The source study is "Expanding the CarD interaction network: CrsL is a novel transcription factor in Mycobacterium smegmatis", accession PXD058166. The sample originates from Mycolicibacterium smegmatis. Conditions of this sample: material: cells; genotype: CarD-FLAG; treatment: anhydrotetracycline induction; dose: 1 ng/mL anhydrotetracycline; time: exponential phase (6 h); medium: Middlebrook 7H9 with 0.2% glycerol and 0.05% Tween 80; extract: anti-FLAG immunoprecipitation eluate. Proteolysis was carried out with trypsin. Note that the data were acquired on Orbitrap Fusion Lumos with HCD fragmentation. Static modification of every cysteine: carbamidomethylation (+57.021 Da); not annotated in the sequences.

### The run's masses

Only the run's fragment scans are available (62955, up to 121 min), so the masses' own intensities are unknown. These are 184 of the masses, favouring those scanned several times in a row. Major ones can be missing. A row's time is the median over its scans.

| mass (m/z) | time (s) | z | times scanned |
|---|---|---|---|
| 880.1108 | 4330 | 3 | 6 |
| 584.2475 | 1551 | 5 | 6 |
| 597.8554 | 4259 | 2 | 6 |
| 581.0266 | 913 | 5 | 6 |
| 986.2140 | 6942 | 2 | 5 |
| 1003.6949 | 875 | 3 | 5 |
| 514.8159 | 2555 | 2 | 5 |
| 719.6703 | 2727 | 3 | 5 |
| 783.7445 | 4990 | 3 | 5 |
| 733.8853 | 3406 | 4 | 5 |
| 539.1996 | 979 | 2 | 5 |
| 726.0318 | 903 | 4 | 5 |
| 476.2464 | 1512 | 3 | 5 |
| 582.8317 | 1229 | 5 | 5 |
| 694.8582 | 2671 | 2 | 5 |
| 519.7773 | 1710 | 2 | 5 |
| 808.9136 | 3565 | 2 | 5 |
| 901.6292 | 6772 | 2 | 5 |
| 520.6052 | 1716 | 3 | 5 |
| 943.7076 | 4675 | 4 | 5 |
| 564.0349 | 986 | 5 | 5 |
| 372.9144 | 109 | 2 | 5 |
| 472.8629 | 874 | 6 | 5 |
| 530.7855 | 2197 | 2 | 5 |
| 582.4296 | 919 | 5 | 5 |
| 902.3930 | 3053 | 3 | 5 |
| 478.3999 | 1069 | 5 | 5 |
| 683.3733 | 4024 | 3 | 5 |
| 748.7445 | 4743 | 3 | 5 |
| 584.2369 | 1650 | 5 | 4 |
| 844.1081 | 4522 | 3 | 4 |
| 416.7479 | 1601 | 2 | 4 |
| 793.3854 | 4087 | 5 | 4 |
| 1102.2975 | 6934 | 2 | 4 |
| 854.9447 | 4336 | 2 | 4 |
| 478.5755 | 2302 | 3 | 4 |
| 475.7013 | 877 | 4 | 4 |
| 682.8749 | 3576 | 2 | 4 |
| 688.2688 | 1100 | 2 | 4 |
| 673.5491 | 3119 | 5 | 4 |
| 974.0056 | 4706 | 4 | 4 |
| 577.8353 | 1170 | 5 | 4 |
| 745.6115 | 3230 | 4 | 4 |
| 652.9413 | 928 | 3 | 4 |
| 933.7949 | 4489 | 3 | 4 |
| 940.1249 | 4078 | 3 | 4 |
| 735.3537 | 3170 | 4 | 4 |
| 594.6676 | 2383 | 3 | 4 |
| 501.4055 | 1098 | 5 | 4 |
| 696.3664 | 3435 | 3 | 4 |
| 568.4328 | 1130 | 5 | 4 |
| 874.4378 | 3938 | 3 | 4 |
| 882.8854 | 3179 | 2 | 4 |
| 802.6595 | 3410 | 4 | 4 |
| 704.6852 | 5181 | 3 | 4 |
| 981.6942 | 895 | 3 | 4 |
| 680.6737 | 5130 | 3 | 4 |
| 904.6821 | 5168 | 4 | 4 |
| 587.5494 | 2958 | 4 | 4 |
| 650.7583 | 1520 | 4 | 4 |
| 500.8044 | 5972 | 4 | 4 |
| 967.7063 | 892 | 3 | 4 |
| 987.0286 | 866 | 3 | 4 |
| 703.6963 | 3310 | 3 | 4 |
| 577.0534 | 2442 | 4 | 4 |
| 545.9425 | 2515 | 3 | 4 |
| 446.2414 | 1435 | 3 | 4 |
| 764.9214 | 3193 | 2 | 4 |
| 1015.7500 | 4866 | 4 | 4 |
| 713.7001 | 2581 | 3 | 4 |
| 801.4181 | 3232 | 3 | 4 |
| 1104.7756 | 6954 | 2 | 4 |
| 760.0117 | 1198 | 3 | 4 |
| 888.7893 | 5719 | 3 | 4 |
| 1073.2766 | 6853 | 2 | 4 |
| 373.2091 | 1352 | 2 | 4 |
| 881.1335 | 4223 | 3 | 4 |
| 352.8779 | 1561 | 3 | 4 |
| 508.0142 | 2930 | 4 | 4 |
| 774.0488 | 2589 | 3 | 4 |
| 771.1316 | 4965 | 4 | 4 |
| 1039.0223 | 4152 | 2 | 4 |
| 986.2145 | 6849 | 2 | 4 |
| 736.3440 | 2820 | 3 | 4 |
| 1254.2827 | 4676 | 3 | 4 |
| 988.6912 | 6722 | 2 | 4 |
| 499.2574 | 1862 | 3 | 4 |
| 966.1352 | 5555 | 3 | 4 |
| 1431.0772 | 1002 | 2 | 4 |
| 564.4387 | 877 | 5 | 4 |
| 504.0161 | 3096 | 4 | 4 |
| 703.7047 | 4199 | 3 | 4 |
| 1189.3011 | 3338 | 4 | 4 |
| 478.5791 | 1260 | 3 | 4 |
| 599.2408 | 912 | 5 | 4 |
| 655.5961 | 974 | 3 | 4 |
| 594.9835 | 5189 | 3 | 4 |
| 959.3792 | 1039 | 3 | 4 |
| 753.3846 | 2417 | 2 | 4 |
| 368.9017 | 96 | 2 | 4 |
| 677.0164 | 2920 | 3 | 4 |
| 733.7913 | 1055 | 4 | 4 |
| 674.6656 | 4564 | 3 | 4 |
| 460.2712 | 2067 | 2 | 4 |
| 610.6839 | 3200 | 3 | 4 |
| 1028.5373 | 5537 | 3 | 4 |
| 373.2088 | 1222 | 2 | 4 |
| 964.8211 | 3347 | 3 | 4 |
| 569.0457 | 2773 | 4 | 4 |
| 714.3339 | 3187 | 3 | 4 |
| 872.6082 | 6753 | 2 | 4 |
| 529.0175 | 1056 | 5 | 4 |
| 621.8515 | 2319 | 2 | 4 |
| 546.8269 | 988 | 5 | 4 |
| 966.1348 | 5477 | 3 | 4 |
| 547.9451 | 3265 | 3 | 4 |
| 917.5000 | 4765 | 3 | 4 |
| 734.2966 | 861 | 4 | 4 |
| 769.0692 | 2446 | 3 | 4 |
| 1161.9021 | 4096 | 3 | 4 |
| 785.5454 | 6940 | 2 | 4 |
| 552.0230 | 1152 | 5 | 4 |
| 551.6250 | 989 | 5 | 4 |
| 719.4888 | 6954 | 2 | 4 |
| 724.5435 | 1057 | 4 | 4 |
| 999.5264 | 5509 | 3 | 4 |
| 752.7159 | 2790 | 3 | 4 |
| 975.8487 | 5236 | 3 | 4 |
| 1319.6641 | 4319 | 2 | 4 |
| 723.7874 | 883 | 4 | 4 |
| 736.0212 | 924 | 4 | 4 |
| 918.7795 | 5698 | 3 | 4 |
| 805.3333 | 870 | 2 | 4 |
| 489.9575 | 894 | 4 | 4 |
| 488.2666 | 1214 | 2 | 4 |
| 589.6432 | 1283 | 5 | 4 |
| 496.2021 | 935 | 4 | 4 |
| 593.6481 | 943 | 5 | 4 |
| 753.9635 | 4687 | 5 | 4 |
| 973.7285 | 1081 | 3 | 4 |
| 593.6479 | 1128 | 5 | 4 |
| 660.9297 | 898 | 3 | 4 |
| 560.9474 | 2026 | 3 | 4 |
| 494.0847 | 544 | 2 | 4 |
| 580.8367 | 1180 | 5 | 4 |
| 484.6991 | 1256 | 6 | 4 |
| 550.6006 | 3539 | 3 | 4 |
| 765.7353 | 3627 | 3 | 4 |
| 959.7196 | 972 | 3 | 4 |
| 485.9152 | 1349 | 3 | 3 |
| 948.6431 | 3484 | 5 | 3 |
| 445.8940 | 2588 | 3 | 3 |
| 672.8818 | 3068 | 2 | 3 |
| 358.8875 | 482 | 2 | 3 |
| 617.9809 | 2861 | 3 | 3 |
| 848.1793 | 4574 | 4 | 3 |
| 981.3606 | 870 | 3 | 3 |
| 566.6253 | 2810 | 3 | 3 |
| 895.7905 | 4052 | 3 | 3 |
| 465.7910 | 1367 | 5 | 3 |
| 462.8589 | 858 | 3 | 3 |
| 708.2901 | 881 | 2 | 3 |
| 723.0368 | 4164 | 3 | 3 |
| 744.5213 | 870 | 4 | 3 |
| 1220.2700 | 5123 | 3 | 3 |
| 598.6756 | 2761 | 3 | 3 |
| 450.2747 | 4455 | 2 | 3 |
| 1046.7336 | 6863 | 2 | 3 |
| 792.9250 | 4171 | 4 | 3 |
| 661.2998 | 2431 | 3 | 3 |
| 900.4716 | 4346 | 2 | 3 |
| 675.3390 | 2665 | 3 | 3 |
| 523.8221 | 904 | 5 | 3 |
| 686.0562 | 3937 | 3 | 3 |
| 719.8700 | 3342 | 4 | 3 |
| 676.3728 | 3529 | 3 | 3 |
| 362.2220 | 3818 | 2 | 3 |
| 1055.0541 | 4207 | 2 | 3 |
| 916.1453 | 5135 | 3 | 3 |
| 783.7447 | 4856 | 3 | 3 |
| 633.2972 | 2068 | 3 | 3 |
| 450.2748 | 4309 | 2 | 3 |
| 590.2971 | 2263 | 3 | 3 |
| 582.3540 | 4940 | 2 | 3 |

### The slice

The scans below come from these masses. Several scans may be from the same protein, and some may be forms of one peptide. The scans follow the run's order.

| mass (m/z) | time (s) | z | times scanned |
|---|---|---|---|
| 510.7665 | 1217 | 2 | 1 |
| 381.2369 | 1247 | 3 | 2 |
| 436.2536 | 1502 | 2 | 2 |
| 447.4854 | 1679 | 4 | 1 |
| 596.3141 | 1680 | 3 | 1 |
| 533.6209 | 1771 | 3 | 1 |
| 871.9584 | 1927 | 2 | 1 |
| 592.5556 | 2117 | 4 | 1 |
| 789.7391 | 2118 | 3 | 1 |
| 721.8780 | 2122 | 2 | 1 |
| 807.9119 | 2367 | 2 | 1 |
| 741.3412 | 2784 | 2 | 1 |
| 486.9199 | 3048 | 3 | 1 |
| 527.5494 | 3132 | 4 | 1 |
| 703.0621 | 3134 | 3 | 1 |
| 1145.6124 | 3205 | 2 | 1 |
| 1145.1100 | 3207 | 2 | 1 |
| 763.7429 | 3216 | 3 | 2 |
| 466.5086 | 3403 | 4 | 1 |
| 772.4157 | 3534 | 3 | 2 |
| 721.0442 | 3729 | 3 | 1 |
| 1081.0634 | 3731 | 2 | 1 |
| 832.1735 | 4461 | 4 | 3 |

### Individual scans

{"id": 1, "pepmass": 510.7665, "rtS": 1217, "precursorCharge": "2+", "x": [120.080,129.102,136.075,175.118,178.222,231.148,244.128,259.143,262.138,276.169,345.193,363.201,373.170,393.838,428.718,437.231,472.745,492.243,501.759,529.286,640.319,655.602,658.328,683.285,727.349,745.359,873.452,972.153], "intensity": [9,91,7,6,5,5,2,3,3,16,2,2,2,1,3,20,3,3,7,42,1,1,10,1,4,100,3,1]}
Peak assignments: 175.118 y1 +R, 529.286 y4 +PWA, 658.328 y5 +E, 745.359 y6 +S, 873.452 y7 +K, 437.231 y7²⁺, 276.169 b2 +FK, 363.201 b3 +S, 492.243 b4 +E, 640.319 y5-H2O, 727.349 y6-H2O, 428.718 y7-NH3²⁺, 259.143 b2-NH3, 345.193 b3-H2O, 501.759 p-H2O²⁺, 120.080 imm F
Candidates, best first: {"FKSEPWAR": "99%"}
Protein: DNA topoisomerase 1 (topA, A0R5D9)

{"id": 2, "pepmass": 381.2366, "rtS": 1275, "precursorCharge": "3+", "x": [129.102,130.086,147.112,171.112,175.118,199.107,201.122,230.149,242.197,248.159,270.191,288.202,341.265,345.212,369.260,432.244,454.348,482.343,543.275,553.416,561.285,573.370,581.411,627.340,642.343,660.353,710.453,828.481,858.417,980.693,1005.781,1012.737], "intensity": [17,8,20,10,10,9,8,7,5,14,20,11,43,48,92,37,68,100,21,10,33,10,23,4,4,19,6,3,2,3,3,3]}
Peak assignments: 147.112 y1 +K, 248.159 y2 +T, 345.212 y3 +P, 432.244 y4 +S, 561.285 y5 +E, 660.353 y6 +V, 270.191 b2 +RL, 369.260 b3 +V, 482.343 b4 +I, 581.411 b5 +V, 710.453 b6 +E, 129.102 y1-H2O, 130.086 y1-NH3, 230.149 y2-H2O, 543.275 y5-H2O, 642.343 y6-H2O, 242.197 a2, 341.265 a3, 454.348 a4, 553.416 a5, 171.112 internal PT-CO, 199.107 internal PT
Candidates, best first: {"RLVIVESPTK": "99%"}
Protein: DNA topoisomerase 1 (topA, A0R5D9)

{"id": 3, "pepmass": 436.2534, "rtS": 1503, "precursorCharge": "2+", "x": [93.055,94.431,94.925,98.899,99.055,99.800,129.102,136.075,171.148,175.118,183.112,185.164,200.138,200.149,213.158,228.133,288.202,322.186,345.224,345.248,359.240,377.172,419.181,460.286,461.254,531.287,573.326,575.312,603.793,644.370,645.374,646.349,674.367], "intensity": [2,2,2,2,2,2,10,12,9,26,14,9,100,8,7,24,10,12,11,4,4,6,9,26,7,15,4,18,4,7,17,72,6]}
Peak assignments: none made
Candidates, best first: none found

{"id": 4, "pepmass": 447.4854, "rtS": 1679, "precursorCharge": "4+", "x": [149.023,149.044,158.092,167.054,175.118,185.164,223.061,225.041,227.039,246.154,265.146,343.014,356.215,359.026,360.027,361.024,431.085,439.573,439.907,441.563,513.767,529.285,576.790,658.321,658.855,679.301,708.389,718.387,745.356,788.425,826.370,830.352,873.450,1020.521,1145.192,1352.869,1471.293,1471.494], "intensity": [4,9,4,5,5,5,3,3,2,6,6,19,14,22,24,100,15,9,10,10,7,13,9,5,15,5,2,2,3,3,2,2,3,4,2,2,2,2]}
Against scan 1, the neutral mass is about 766.39 Da heavier. Shared peaks include that scan's y1, y4, y5, y6 and y7.
Peak assignments: 175.118 y1 +R, 246.154 y2 +A, 529.285 y4 +PW, 265.146 y4²⁺, 658.321 y5 +E, 745.356 y6 +S, 873.450 y7 +K, 1020.521 y8 +F, 658.855 y11²⁺ +PAK, 439.573 y11³⁺, 708.389 y12²⁺ +V, 158.092 a2, 439.907 y11³⁺ M+1
Candidates, best first: {"NAADVPAKFKSEPWAR": "99%"}
Protein: DNA topoisomerase 1 (topA, A0R5D9)

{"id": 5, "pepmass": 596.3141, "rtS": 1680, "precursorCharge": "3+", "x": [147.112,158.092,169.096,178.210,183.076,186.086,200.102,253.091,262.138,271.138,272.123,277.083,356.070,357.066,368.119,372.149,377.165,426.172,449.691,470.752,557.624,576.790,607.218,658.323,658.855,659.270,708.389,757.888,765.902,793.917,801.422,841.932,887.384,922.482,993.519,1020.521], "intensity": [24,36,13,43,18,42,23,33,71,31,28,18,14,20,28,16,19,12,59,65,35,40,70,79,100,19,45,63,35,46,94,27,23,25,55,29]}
Same neutral mass as scan 4, at another charge and at about the same time. The peaks in common include scan 4's y5, y8, y11²⁺ and y12²⁺.
Peak assignments: 658.323 y5, 1020.521 y8 +FKS, 658.855 y11²⁺ +PAK, 708.389 y12²⁺ +V, 765.902 y13²⁺ +D, 801.422 y14²⁺ +A, 186.086 b2 +NA, 372.149 b4 +AD, 158.092 a2
Candidates, best first: {"NAADVPAKFKSEPWAR": "90%"}
Protein: DNA topoisomerase 1 (topA, A0R5D9)

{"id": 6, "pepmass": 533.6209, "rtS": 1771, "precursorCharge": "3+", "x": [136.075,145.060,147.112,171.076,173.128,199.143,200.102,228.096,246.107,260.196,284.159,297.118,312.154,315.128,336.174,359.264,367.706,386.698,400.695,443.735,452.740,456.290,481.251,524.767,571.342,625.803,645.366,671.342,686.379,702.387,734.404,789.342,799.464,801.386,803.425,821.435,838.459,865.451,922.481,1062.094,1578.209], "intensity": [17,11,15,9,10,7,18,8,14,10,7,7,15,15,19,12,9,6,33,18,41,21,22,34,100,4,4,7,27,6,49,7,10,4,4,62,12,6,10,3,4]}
Peak assignments: 456.290 y4, 686.379 y6 +TE, 799.464 y7 +I, 671.342 b5, 336.174 b5²⁺, 400.695 b6²⁺ +E, 524.767 y9-NH3²⁺
Candidates, best first: {"RMVFHEITEPAIR": "90%"}
Protein: DNA topoisomerase 1 (topA, A0R5D9)

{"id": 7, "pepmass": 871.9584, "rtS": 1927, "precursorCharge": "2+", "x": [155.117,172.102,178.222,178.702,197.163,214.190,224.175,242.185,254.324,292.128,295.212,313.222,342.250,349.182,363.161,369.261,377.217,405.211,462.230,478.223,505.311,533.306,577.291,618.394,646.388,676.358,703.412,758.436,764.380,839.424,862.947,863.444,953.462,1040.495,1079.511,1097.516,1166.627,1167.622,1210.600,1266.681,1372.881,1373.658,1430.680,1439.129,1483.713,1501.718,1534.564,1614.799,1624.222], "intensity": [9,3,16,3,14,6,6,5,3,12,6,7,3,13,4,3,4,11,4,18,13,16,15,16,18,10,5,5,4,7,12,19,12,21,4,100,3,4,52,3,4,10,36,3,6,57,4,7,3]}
Peak assignments: 349.182 y3 +SSR, 478.223 y4 +E, 577.291 y5 +V, 676.358 y6 +V, 839.424 y7 +Y, 953.462 y8 +N, 1040.495 y9 +S, 1097.516 y10 +G, 1210.600 y11 +L, 1373.658 y12 +Y, 1430.680 y13 +G, 1501.718 y14 +A, 1614.799 y15 +I, 242.185 b2 +KI, 313.222 b3 +A, 533.306 b5 +GY, 646.388 b6 +L, 703.412 b7 +G, 1166.627 b11, 1079.511 y10-H2O, 1483.713 y14-H2O, 224.175 b2-H2O, 295.212 b3-H2O, 214.190 a2, 505.311 a5, 618.394 a6, 862.947 p-H2O²⁺, 863.444 p-NH3²⁺, 292.128 internal AGY, 405.211 internal IAGY, 1167.622 b11 M+1
Candidates, best first: {"KIAGYLGSNYVVESSR": "99%"}
Protein: DNA topoisomerase 1 (topA, A0R5D9)

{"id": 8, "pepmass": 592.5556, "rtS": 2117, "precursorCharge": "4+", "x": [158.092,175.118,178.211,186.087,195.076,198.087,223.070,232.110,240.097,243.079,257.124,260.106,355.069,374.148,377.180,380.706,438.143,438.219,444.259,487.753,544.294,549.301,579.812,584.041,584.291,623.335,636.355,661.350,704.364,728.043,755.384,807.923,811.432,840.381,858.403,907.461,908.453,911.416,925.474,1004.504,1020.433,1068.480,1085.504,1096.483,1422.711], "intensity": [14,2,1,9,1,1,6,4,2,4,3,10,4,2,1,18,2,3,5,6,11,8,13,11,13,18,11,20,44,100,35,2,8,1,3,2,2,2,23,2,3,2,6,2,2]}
Peak assignments: 175.118 y1 +R, 380.706 y6²⁺, 438.219 y7²⁺ +D, 487.753 y8²⁺ +V, 544.294 y9²⁺ +L, 579.812 y10²⁺ +A, 636.355 y11²⁺ +I, 807.923 y14²⁺ +DLD, 623.335 y16³⁺ +PR, 661.350 y17³⁺ +N, 704.364 y18³⁺ +E, 728.043 y19³⁺ +A, 186.087 b2 +NA, 257.124 b3 +A, 377.180 b7²⁺, 858.403 y7-NH3, 240.097 b3-NH3, 158.092 a2
Candidates, best first: {"NAAENPRDLDIALVDAQETRR": "99%"}
Protein: DNA topoisomerase 1 (topA, A0R5D9)

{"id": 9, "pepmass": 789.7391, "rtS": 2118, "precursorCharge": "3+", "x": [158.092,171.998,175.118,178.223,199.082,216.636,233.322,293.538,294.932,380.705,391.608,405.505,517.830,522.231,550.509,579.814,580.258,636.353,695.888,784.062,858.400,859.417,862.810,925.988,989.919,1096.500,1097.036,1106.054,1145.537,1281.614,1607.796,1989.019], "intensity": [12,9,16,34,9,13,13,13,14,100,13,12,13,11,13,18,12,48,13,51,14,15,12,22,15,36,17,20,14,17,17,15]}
Same neutral mass as scan 8, in a different charge state and at about the same time. The peaks in common include scan 8's y1, y6²⁺, y10²⁺ and y11²⁺.
Peak assignments: 175.118 y1 +R, 216.636 y3²⁺ +TR, 380.705 y6²⁺ +AQE, 579.814 y10²⁺, 636.353 y11²⁺ +I, 1096.500 b10, 1607.796 b15, 1097.036 b20²⁺, 858.400 y7-NH3, 925.988 y16-NH3²⁺, 158.092 a2, 784.062 p-NH3³⁺
Candidates, best first: {"NAAENPRDLDIALVDAQETRR": "90%"}
Protein: DNA topoisomerase 1 (topA, A0R5D9)

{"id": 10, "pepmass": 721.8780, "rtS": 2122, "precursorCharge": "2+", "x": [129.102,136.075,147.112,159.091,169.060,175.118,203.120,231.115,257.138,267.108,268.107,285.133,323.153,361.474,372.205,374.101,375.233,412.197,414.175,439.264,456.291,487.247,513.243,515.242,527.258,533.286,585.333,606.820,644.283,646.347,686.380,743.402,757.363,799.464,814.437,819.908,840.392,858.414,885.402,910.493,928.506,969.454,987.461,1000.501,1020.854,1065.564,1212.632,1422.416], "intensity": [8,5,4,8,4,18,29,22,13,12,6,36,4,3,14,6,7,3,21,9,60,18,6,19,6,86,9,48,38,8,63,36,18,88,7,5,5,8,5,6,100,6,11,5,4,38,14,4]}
Compared with scan 6, the neutral mass is about 156.10 Da lighter. The peaks in common include scan 6's y4, y6 and y7. Moved by the same mass: that scan's b5 to 515.242 (b4 here).
Peak assignments: 175.118 y1 +R, 456.291 y4 +PAI, 585.333 y5 +E, 686.380 y6 +T, 799.464 y7 +I, 928.506 y8 +E, 1065.564 y9 +H, 533.286 y9²⁺, 1212.632 y10 +F, 606.820 y10²⁺, 231.115 b2 +MV, 515.242 b4 +FH, 644.283 b5 +E, 757.363 b6 +I, 858.414 b7 +T, 987.461 b8 +E, 439.264 y4-NH3, 910.493 y8-H2O, 969.454 b8-H2O, 203.120 a2, 487.247 a4, 257.138 internal FH-CO, 267.108 internal HE, 285.133 internal FH, 414.175 internal FHE, 513.243 internal VFHE, 527.258 internal FHEI
Candidates, best first: {"MVFHEITEPAIR": "99%"}
Protein: DNA topoisomerase 1 (topA, A0R5D9)

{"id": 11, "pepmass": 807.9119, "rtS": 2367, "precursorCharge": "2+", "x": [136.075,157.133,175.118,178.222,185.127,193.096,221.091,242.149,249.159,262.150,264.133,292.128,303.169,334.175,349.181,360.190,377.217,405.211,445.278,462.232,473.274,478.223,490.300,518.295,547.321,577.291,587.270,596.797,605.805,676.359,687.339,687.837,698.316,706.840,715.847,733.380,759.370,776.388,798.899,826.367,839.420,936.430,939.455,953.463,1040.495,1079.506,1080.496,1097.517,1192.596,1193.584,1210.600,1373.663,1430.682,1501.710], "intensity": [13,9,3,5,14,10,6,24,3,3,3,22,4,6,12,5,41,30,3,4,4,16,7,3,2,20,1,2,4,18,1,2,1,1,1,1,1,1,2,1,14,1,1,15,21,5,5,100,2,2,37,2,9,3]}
Against scan 7, the neutral mass is about 128.09 Da lighter. Recurring here: that scan's y7, y8, y9, y10, y11, y12, y13 and y14. Moved by the same mass: scan 7's b3 to 185.127 (b2 here), b5 to 405.211 (b4 here), b6 to 518.295 (b5 here).
Peak assignments: 175.118 y1 +R, 262.150 y2 +S, 349.181 y3 +S, 478.223 y4 +E, 577.291 y5 +V, 676.359 y6 +V, 839.420 y7 +Y, 953.463 y8 +N, 1040.495 y9 +S, 1097.517 y10 +G, 1210.600 y11 +L, 605.805 y11²⁺, 1373.663 y12 +Y, 687.339 y12²⁺, 1430.682 y13 +G, 715.847 y13²⁺, 1501.710 y14 +A, 185.127 b2 +IA, 242.149 b3 +G, 405.211 b4 +Y, 518.295 b5 +L, 776.388 b8 +GSN, 939.455 b9 +Y, 936.430 y8-NH3, 1079.506 y10-H2O, 1080.496 y10-NH3, 1192.596 y11-H2O, 1193.584 y11-NH3, 596.797 y11-H2O²⁺, 706.840 y13-H2O²⁺, 759.370 b8-NH3, 157.133 a2, 377.217 a4, 490.300 a5, 798.899 p-H2O²⁺, 193.096 internal GY-CO, 221.091 internal GY, 292.128 internal AGY, 334.175 internal GYL, 136.075 imm Y, 687.837 y12²⁺ M+1
Candidates, best first: {"IAGYLGSNYVVESSR": "99%"}
Protein: DNA topoisomerase 1 (topA, A0R5D9)

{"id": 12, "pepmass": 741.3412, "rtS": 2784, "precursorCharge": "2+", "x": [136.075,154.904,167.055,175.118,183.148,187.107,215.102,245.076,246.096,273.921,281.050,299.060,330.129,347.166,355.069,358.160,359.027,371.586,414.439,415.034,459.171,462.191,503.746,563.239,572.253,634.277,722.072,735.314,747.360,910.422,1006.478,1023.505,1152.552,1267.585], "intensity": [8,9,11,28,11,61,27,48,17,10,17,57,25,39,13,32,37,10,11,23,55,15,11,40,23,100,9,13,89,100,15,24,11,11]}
Peak assignments: 175.118 y1 +R, 347.166 y3 +GD, 462.191 y4 +D, 563.239 y5 +T, 634.277 y6 +A, 747.360 y7 +L, 910.422 y8 +Y, 1023.505 y9 +L, 1152.552 y10 +E, 1267.585 y11 +D, 215.102 b2 +DV, 330.129 b3 +D, 459.171 b4 +E, 572.253 b5 +L, 735.314 b6 +Y, 1006.478 y9-NH3, 503.746 y9-NH3²⁺, 187.107 a2, 245.076 internal DE, 358.160 internal DEL, 136.075 imm Y
Candidates, best first: {"DVDELYLATDGDR": "99%"}
Protein: DNA topoisomerase 1 (topA, A0R5D9)

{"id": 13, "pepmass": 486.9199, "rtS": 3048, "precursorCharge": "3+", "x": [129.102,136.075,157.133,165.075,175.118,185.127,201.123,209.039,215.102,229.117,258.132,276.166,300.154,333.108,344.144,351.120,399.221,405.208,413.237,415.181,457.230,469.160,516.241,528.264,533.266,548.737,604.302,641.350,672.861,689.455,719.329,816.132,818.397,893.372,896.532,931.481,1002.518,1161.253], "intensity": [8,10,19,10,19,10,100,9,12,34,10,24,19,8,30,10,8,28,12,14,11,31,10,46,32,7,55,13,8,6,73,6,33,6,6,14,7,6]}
Peak assignments: 175.118 y1 +R, 276.166 y2 +T, 405.208 y3 +E, 533.266 y4 +Q, 604.302 y5 +A, 719.329 y6 +D, 818.397 y7 +V, 931.481 y8 +L, 1002.518 y9 +A, 229.117 b2 +DL, 344.144 b3 +D, 457.230 b4 +I, 528.264 b5 +A, 641.350 b6 +L, 516.241 y4-NH3, 258.132 y4-H2O²⁺, 201.123 a2, 157.133 internal IA-CO, 185.127 internal IA, 215.102 internal VD, 300.154 internal DIA, 399.221 internal ALVD, 413.237 internal LDIA
Candidates, best first: {"DLDIALVDAQETR": "99%"}
Protein: DNA topoisomerase 1 (topA, A0R5D9)

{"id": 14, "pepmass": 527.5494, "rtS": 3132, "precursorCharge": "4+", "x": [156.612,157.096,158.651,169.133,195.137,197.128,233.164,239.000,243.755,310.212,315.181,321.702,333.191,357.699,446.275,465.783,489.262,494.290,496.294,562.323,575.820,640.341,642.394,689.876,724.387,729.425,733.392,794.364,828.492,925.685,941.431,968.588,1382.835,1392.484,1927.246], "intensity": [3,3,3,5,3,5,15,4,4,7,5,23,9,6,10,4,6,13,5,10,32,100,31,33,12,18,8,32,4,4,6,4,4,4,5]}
Peak assignments: 333.191 y2 +WK, 446.275 y3 +L, 642.394 y5 +PV, 321.702 y5²⁺, 729.425 y6 +S, 828.492 y7 +V, 465.783 b7²⁺, 494.290 b8²⁺ +G, 575.820 b9²⁺ +Y, 640.341 b10²⁺ +E, 689.876 b11²⁺ +V, 733.392 b12²⁺ +S, 489.262 b12³⁺, 315.181 y2-H2O, 724.387 b12-H2O²⁺, 169.133 internal PV-CO, 197.128 internal PV, 310.212 internal PVL, 496.294 internal PVLW
Candidates, best first: {"RILDRLYGYEVSPVLWK": "99%"}
Protein: DNA topoisomerase 1 (topA, A0R5D9)

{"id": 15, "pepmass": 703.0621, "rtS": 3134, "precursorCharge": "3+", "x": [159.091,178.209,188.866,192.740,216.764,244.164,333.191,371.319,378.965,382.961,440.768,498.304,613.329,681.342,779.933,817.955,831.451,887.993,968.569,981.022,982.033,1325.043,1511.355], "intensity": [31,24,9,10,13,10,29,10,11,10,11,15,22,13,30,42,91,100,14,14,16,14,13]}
Peak assignments: 333.191 y2 +WK, 613.329 y15³⁺, 498.304 b4, 831.451 b14²⁺, 887.993 b15²⁺ +L, 159.091 imm W
Candidates, best first: {"RILDRLYGYEVSPVLWK": "90%"}
Protein: DNA topoisomerase 1 (topA, A0R5D9)

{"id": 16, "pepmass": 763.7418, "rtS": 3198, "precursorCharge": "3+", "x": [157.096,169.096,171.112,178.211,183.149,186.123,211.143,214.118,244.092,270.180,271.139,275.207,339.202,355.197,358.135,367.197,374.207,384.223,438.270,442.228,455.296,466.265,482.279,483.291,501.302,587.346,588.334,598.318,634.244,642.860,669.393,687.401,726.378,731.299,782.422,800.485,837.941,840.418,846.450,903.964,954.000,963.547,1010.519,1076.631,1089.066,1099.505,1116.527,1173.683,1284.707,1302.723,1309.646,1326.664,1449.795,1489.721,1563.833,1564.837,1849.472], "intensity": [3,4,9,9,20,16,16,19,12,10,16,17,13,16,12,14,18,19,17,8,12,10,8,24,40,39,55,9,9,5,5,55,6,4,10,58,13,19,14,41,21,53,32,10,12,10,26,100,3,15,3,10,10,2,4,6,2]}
Peak assignments: 275.207 y2 +KK, 501.302 y4 +PE, 588.334 y5 +S, 687.401 y6 +V, 800.485 y7 +I, 963.547 y8 +Y, 482.279 y8²⁺, 1076.631 y9 +L, 1173.683 y10 +P, 587.346 y10²⁺, 1302.723 y11 +E, 1449.795 y12 +F, 1563.833 y13 +N, 782.422 y13²⁺, 846.450 y14²⁺ +Q, 903.964 y15²⁺ +D, 1010.519 y17²⁺ +NV, 171.112 b2 +LG, 270.180 b3 +V, 384.223 b4 +N, 483.291 b5 +V, 598.318 b6 +D, 726.378 b7 +Q, 840.418 b8 +N, 1116.527 b10 +FE, 1326.664 b12 +PL, 1489.721 b13 +Y, 669.393 y6-H2O, 1284.707 y11-H2O, 642.860 y11-H2O²⁺, 837.941 y14-NH3²⁺, 367.197 b4-NH3, 466.265 b5-NH3, 1099.505 b10-NH3, 1309.646 b12-NH3, 455.296 a5, 157.096 internal GV, 183.149 internal PL-CO, 186.123 internal VN-CO, 211.143 internal PL, 214.118 internal VN, 244.092 internal DQ, 271.139 internal GVN, 355.197 internal PEK, 358.135 internal DQN, 374.207 internal PLY, 442.228 internal SPEK, 1564.837 y13 M+1
Candidates, best first: {"LGVNVDQNFEPLYIVSPEKK": "99%"}
Protein: DNA topoisomerase 1 (topA, A0R5D9)

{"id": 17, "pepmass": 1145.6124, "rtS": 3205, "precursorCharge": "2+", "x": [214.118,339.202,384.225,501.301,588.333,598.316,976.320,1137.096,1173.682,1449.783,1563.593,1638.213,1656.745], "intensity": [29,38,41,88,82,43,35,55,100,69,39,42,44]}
Peak assignments: 501.301 y4, 588.333 y5 +S, 1173.682 y10, 1449.783 y12 +FE, 384.225 b4, 598.316 b6 +VD, 214.118 internal VN
Candidates, best first: {"LGVNVDQNFEPLYIVSPEKK selected as M+1": "90%"}
Protein: DNA topoisomerase 1 (topA, A0R5D9)

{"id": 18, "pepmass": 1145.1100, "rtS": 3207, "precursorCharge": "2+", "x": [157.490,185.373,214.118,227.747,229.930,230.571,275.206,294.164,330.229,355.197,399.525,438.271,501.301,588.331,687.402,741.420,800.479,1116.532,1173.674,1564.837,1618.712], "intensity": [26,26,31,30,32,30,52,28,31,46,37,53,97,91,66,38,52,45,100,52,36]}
Same neutral mass as scan 16, at another charge and at about the same time. Recurring here: scan 16's b10, y2, y4, y5, y6, y7 and y10.
Peak assignments: 275.206 y2 +KK, 501.301 y4 +PE, 588.331 y5 +S, 687.402 y6 +V, 800.479 y7 +I, 1173.674 y10 +PLY, 1116.532 b10, 214.118 internal VN, 355.197 internal PEK
Candidates, best first: {"LGVNVDQNFEPLYIVSPEKK": "90%"}
Protein: DNA topoisomerase 1 (topA, A0R5D9)

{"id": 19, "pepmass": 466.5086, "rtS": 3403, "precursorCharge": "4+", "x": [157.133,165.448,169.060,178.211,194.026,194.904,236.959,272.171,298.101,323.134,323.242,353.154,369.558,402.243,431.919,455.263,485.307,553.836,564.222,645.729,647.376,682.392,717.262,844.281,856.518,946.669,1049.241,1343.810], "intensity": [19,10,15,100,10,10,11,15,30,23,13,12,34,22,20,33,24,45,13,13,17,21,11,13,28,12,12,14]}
Peak assignments: 272.171 y2 +PR, 856.518 y7, 485.307 y8²⁺ +L, 553.836 y9²⁺ +H, 369.558 y9³⁺, 682.392 y11²⁺ +AW, 455.263 y11³⁺, 169.060 b2-H2O, 298.101 b3-H2O
Candidates, best first: {"EGEAIAWHLLETLKPR": "90%"}
Protein: DNA topoisomerase 1 (topA, A0R5D9)

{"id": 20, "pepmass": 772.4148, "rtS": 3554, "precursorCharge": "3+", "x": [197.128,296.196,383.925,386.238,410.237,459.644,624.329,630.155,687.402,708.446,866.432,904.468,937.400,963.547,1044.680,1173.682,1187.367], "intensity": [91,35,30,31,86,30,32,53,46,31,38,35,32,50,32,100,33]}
Peak assignments: 687.402 y6, 963.547 y8 +YI, 1173.682 y10 +PL, 197.128 b2 +(+26)-LG, 296.196 b3 +V, 410.237 b4 +N, 624.329 b6 +VD, 866.432 b8 +QN, 386.238 y3-H2O
Candidates, best first: {"(+26)-LGVNVDQNFEPLYIVSPEKK": "40%"}
Protein: DNA topoisomerase 1 (topA, A0R5D9), if the peptide is right

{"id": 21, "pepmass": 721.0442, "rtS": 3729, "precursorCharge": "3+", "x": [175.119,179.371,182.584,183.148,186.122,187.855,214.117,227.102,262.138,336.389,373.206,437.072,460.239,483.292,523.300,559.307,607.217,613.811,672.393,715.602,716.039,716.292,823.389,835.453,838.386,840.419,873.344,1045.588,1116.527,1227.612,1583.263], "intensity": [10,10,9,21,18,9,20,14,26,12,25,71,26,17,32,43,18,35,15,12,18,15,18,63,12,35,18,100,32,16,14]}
Compared with scan 16, this peptide measures about 128.09 Da lighter. Shared peaks include that scan's b5, b8 and b10. Moved by the same mass: scan 16's y4 to 373.206 (y3 here), y5 to 460.239 (y4 here), y6 to 559.307 (y5 here), y7 to 672.393 (y6 here), y8 to 835.453 (y7 here).
Peak assignments: 373.206 y3 +PEK, 460.239 y4 +S, 559.307 y5 +V, 672.393 y6 +I, 835.453 y7 +Y, 1045.588 y9 +PL, 523.300 y9²⁺, 483.292 b5, 840.419 b8 +DQN, 1116.527 b10 +FE, 823.389 b8-NH3, 186.122 internal VN-CO, 214.117 internal VN, 227.102 internal EP
Candidates, best first: {"LGVNVDQNFEPLYIVSPEK": "90%"}
Protein: DNA topoisomerase 1 (topA, A0R5D9)

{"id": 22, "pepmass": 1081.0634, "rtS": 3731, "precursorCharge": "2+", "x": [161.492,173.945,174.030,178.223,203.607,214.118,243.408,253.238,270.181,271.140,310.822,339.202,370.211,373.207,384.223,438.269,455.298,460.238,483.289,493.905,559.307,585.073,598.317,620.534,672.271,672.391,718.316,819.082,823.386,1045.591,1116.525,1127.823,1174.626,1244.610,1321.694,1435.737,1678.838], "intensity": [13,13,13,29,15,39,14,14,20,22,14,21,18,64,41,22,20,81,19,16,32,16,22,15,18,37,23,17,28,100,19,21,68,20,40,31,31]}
The same neutral mass as scan 21, at another charge and at about the same time. Shared peaks include scan 21's b5, b10, y3, y4, y5, y6 and y9.
Peak assignments: 373.207 y3 +PEK, 460.238 y4 +S, 559.307 y5 +V, 672.391 y6 +I, 1045.591 y9 +PLY, 1174.626 y10 +E, 1321.694 y11 +F, 1435.737 y12 +N, 1678.838 y14 +DQ, 270.181 b3 +LGV, 384.223 b4 +N, 483.289 b5 +V, 598.317 b6 +D, 1116.525 b10, 823.386 b8-NH3, 455.298 a5, 214.118 internal VN, 271.140 internal GVN
Candidates, best first: {"LGVNVDQNFEPLYIVSPEK": "99%"}
Protein: DNA topoisomerase 1 (topA, A0R5D9)

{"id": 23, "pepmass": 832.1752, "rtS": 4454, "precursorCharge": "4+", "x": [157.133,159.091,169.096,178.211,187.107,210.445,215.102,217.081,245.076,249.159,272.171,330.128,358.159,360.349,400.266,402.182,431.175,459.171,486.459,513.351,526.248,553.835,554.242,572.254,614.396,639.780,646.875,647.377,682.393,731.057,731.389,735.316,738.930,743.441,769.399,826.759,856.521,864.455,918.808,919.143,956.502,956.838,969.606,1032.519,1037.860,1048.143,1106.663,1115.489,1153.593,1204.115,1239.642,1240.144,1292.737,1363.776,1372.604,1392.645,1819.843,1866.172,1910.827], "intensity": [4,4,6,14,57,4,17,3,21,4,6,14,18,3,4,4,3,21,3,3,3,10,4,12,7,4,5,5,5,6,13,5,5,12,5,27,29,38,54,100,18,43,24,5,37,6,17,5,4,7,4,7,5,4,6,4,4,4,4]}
Compared with scan 19, this peptide measures about 1462.67 Da heavier. Shared peaks include scan 19's y2, y7, y9²⁺ and y11²⁺.
Peak assignments: 272.171 y2 +PR, 400.266 y3 +K, 513.351 y4 +L, 614.396 y5 +T, 743.441 y6 +E, 856.521 y7 +L, 969.606 y8 +L, 1106.663 y9 +H, 553.835 y9²⁺, 1292.737 y10 +W, 646.875 y10²⁺, 1363.776 y11 +A, 682.393 y11²⁺, 738.930 y12²⁺ +I, 731.057 y19³⁺, 1153.593 y20²⁺ +D, 769.399 y20³⁺, 1204.115 y21²⁺ +T, 1239.642 y22²⁺ +A, 826.759 y22³⁺, 864.455 y23³⁺ +L, 918.808 y24³⁺ +Y, 956.502 y25³⁺ +L, 1037.860 y27³⁺ +DE, 215.102 b2 +DV, 330.128 b3 +D, 459.171 b4 +E, 572.254 b5 +L, 735.316 b6 +Y, 554.242 b5-H2O, 187.107 a2, 431.175 a4, 217.081 internal TD, 245.076 internal DE, 358.159 internal DEL, 159.091 imm W, 647.377 y10²⁺ M+1, 731.389 y19³⁺ M+1, 919.143 y24³⁺ M+1, 956.838 y25³⁺ M+1, 1240.144 y22²⁺ M+1
Candidates, best first: {"DVDELYLATDGDREGEAIAWHLLETLKPR": "99%"}
Protein: DNA topoisomerase 1 (topA, A0R5D9)

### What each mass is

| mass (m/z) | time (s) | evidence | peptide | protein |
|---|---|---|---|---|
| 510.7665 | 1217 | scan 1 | FKSEPWAR | topA |
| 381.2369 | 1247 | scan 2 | RLVIVESPTK | topA |
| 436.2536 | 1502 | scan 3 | no label | - |
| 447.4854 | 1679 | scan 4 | NAADVPAKFKSEPWAR | topA |
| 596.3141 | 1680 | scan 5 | NAADVPAKFKSEPWAR | topA |
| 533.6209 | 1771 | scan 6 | RMVFHEITEPAIR | topA |
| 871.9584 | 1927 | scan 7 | KIAGYLGSNYVVESSR | topA |
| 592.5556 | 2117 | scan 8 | NAAENPRDLDIALVDAQETRR | topA |
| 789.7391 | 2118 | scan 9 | NAAENPRDLDIALVDAQETRR | topA |
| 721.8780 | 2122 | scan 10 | MVFHEITEPAIR | topA |
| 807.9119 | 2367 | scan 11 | IAGYLGSNYVVESSR | topA |
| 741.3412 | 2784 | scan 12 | DVDELYLATDGDR | topA |
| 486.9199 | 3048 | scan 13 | DLDIALVDAQETR | topA |
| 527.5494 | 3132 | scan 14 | RILDRLYGYEVSPVLWK | topA |
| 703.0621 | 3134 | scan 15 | RILDRLYGYEVSPVLWK | topA |
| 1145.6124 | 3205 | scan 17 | LGVNVDQNFEPLYIVSPEKK selected as M+1 | topA |
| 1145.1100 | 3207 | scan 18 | LGVNVDQNFEPLYIVSPEKK | topA |
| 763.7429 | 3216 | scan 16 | LGVNVDQNFEPLYIVSPEKK | topA |
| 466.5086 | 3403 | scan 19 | EGEAIAWHLLETLKPR | topA |
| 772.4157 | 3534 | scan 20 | (+26)-LGVNVDQNFEPLYIVSPEKK (only a guess) | topA, if the peptide is right |
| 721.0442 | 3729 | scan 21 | LGVNVDQNFEPLYIVSPEK | topA |
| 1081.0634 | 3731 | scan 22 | LGVNVDQNFEPLYIVSPEK | topA |
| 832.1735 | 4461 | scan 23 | DVDELYLATDGDREGEAIAWHLLETLKPR | topA |

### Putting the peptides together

- Scans 1, 2, 4, 5, 6, 7, 8, 9, 10, 11, 12, 13, 14, 15, 16, 17, 18, 19, 21, 22 and 23: 15 peptides of DNA topoisomerase 1 (topA, A0R5D9). These scans cover residues 16-25, 28-43, 52-87, 99-127 and 132-181 of its 936 residues. Scan 20 may belong here too.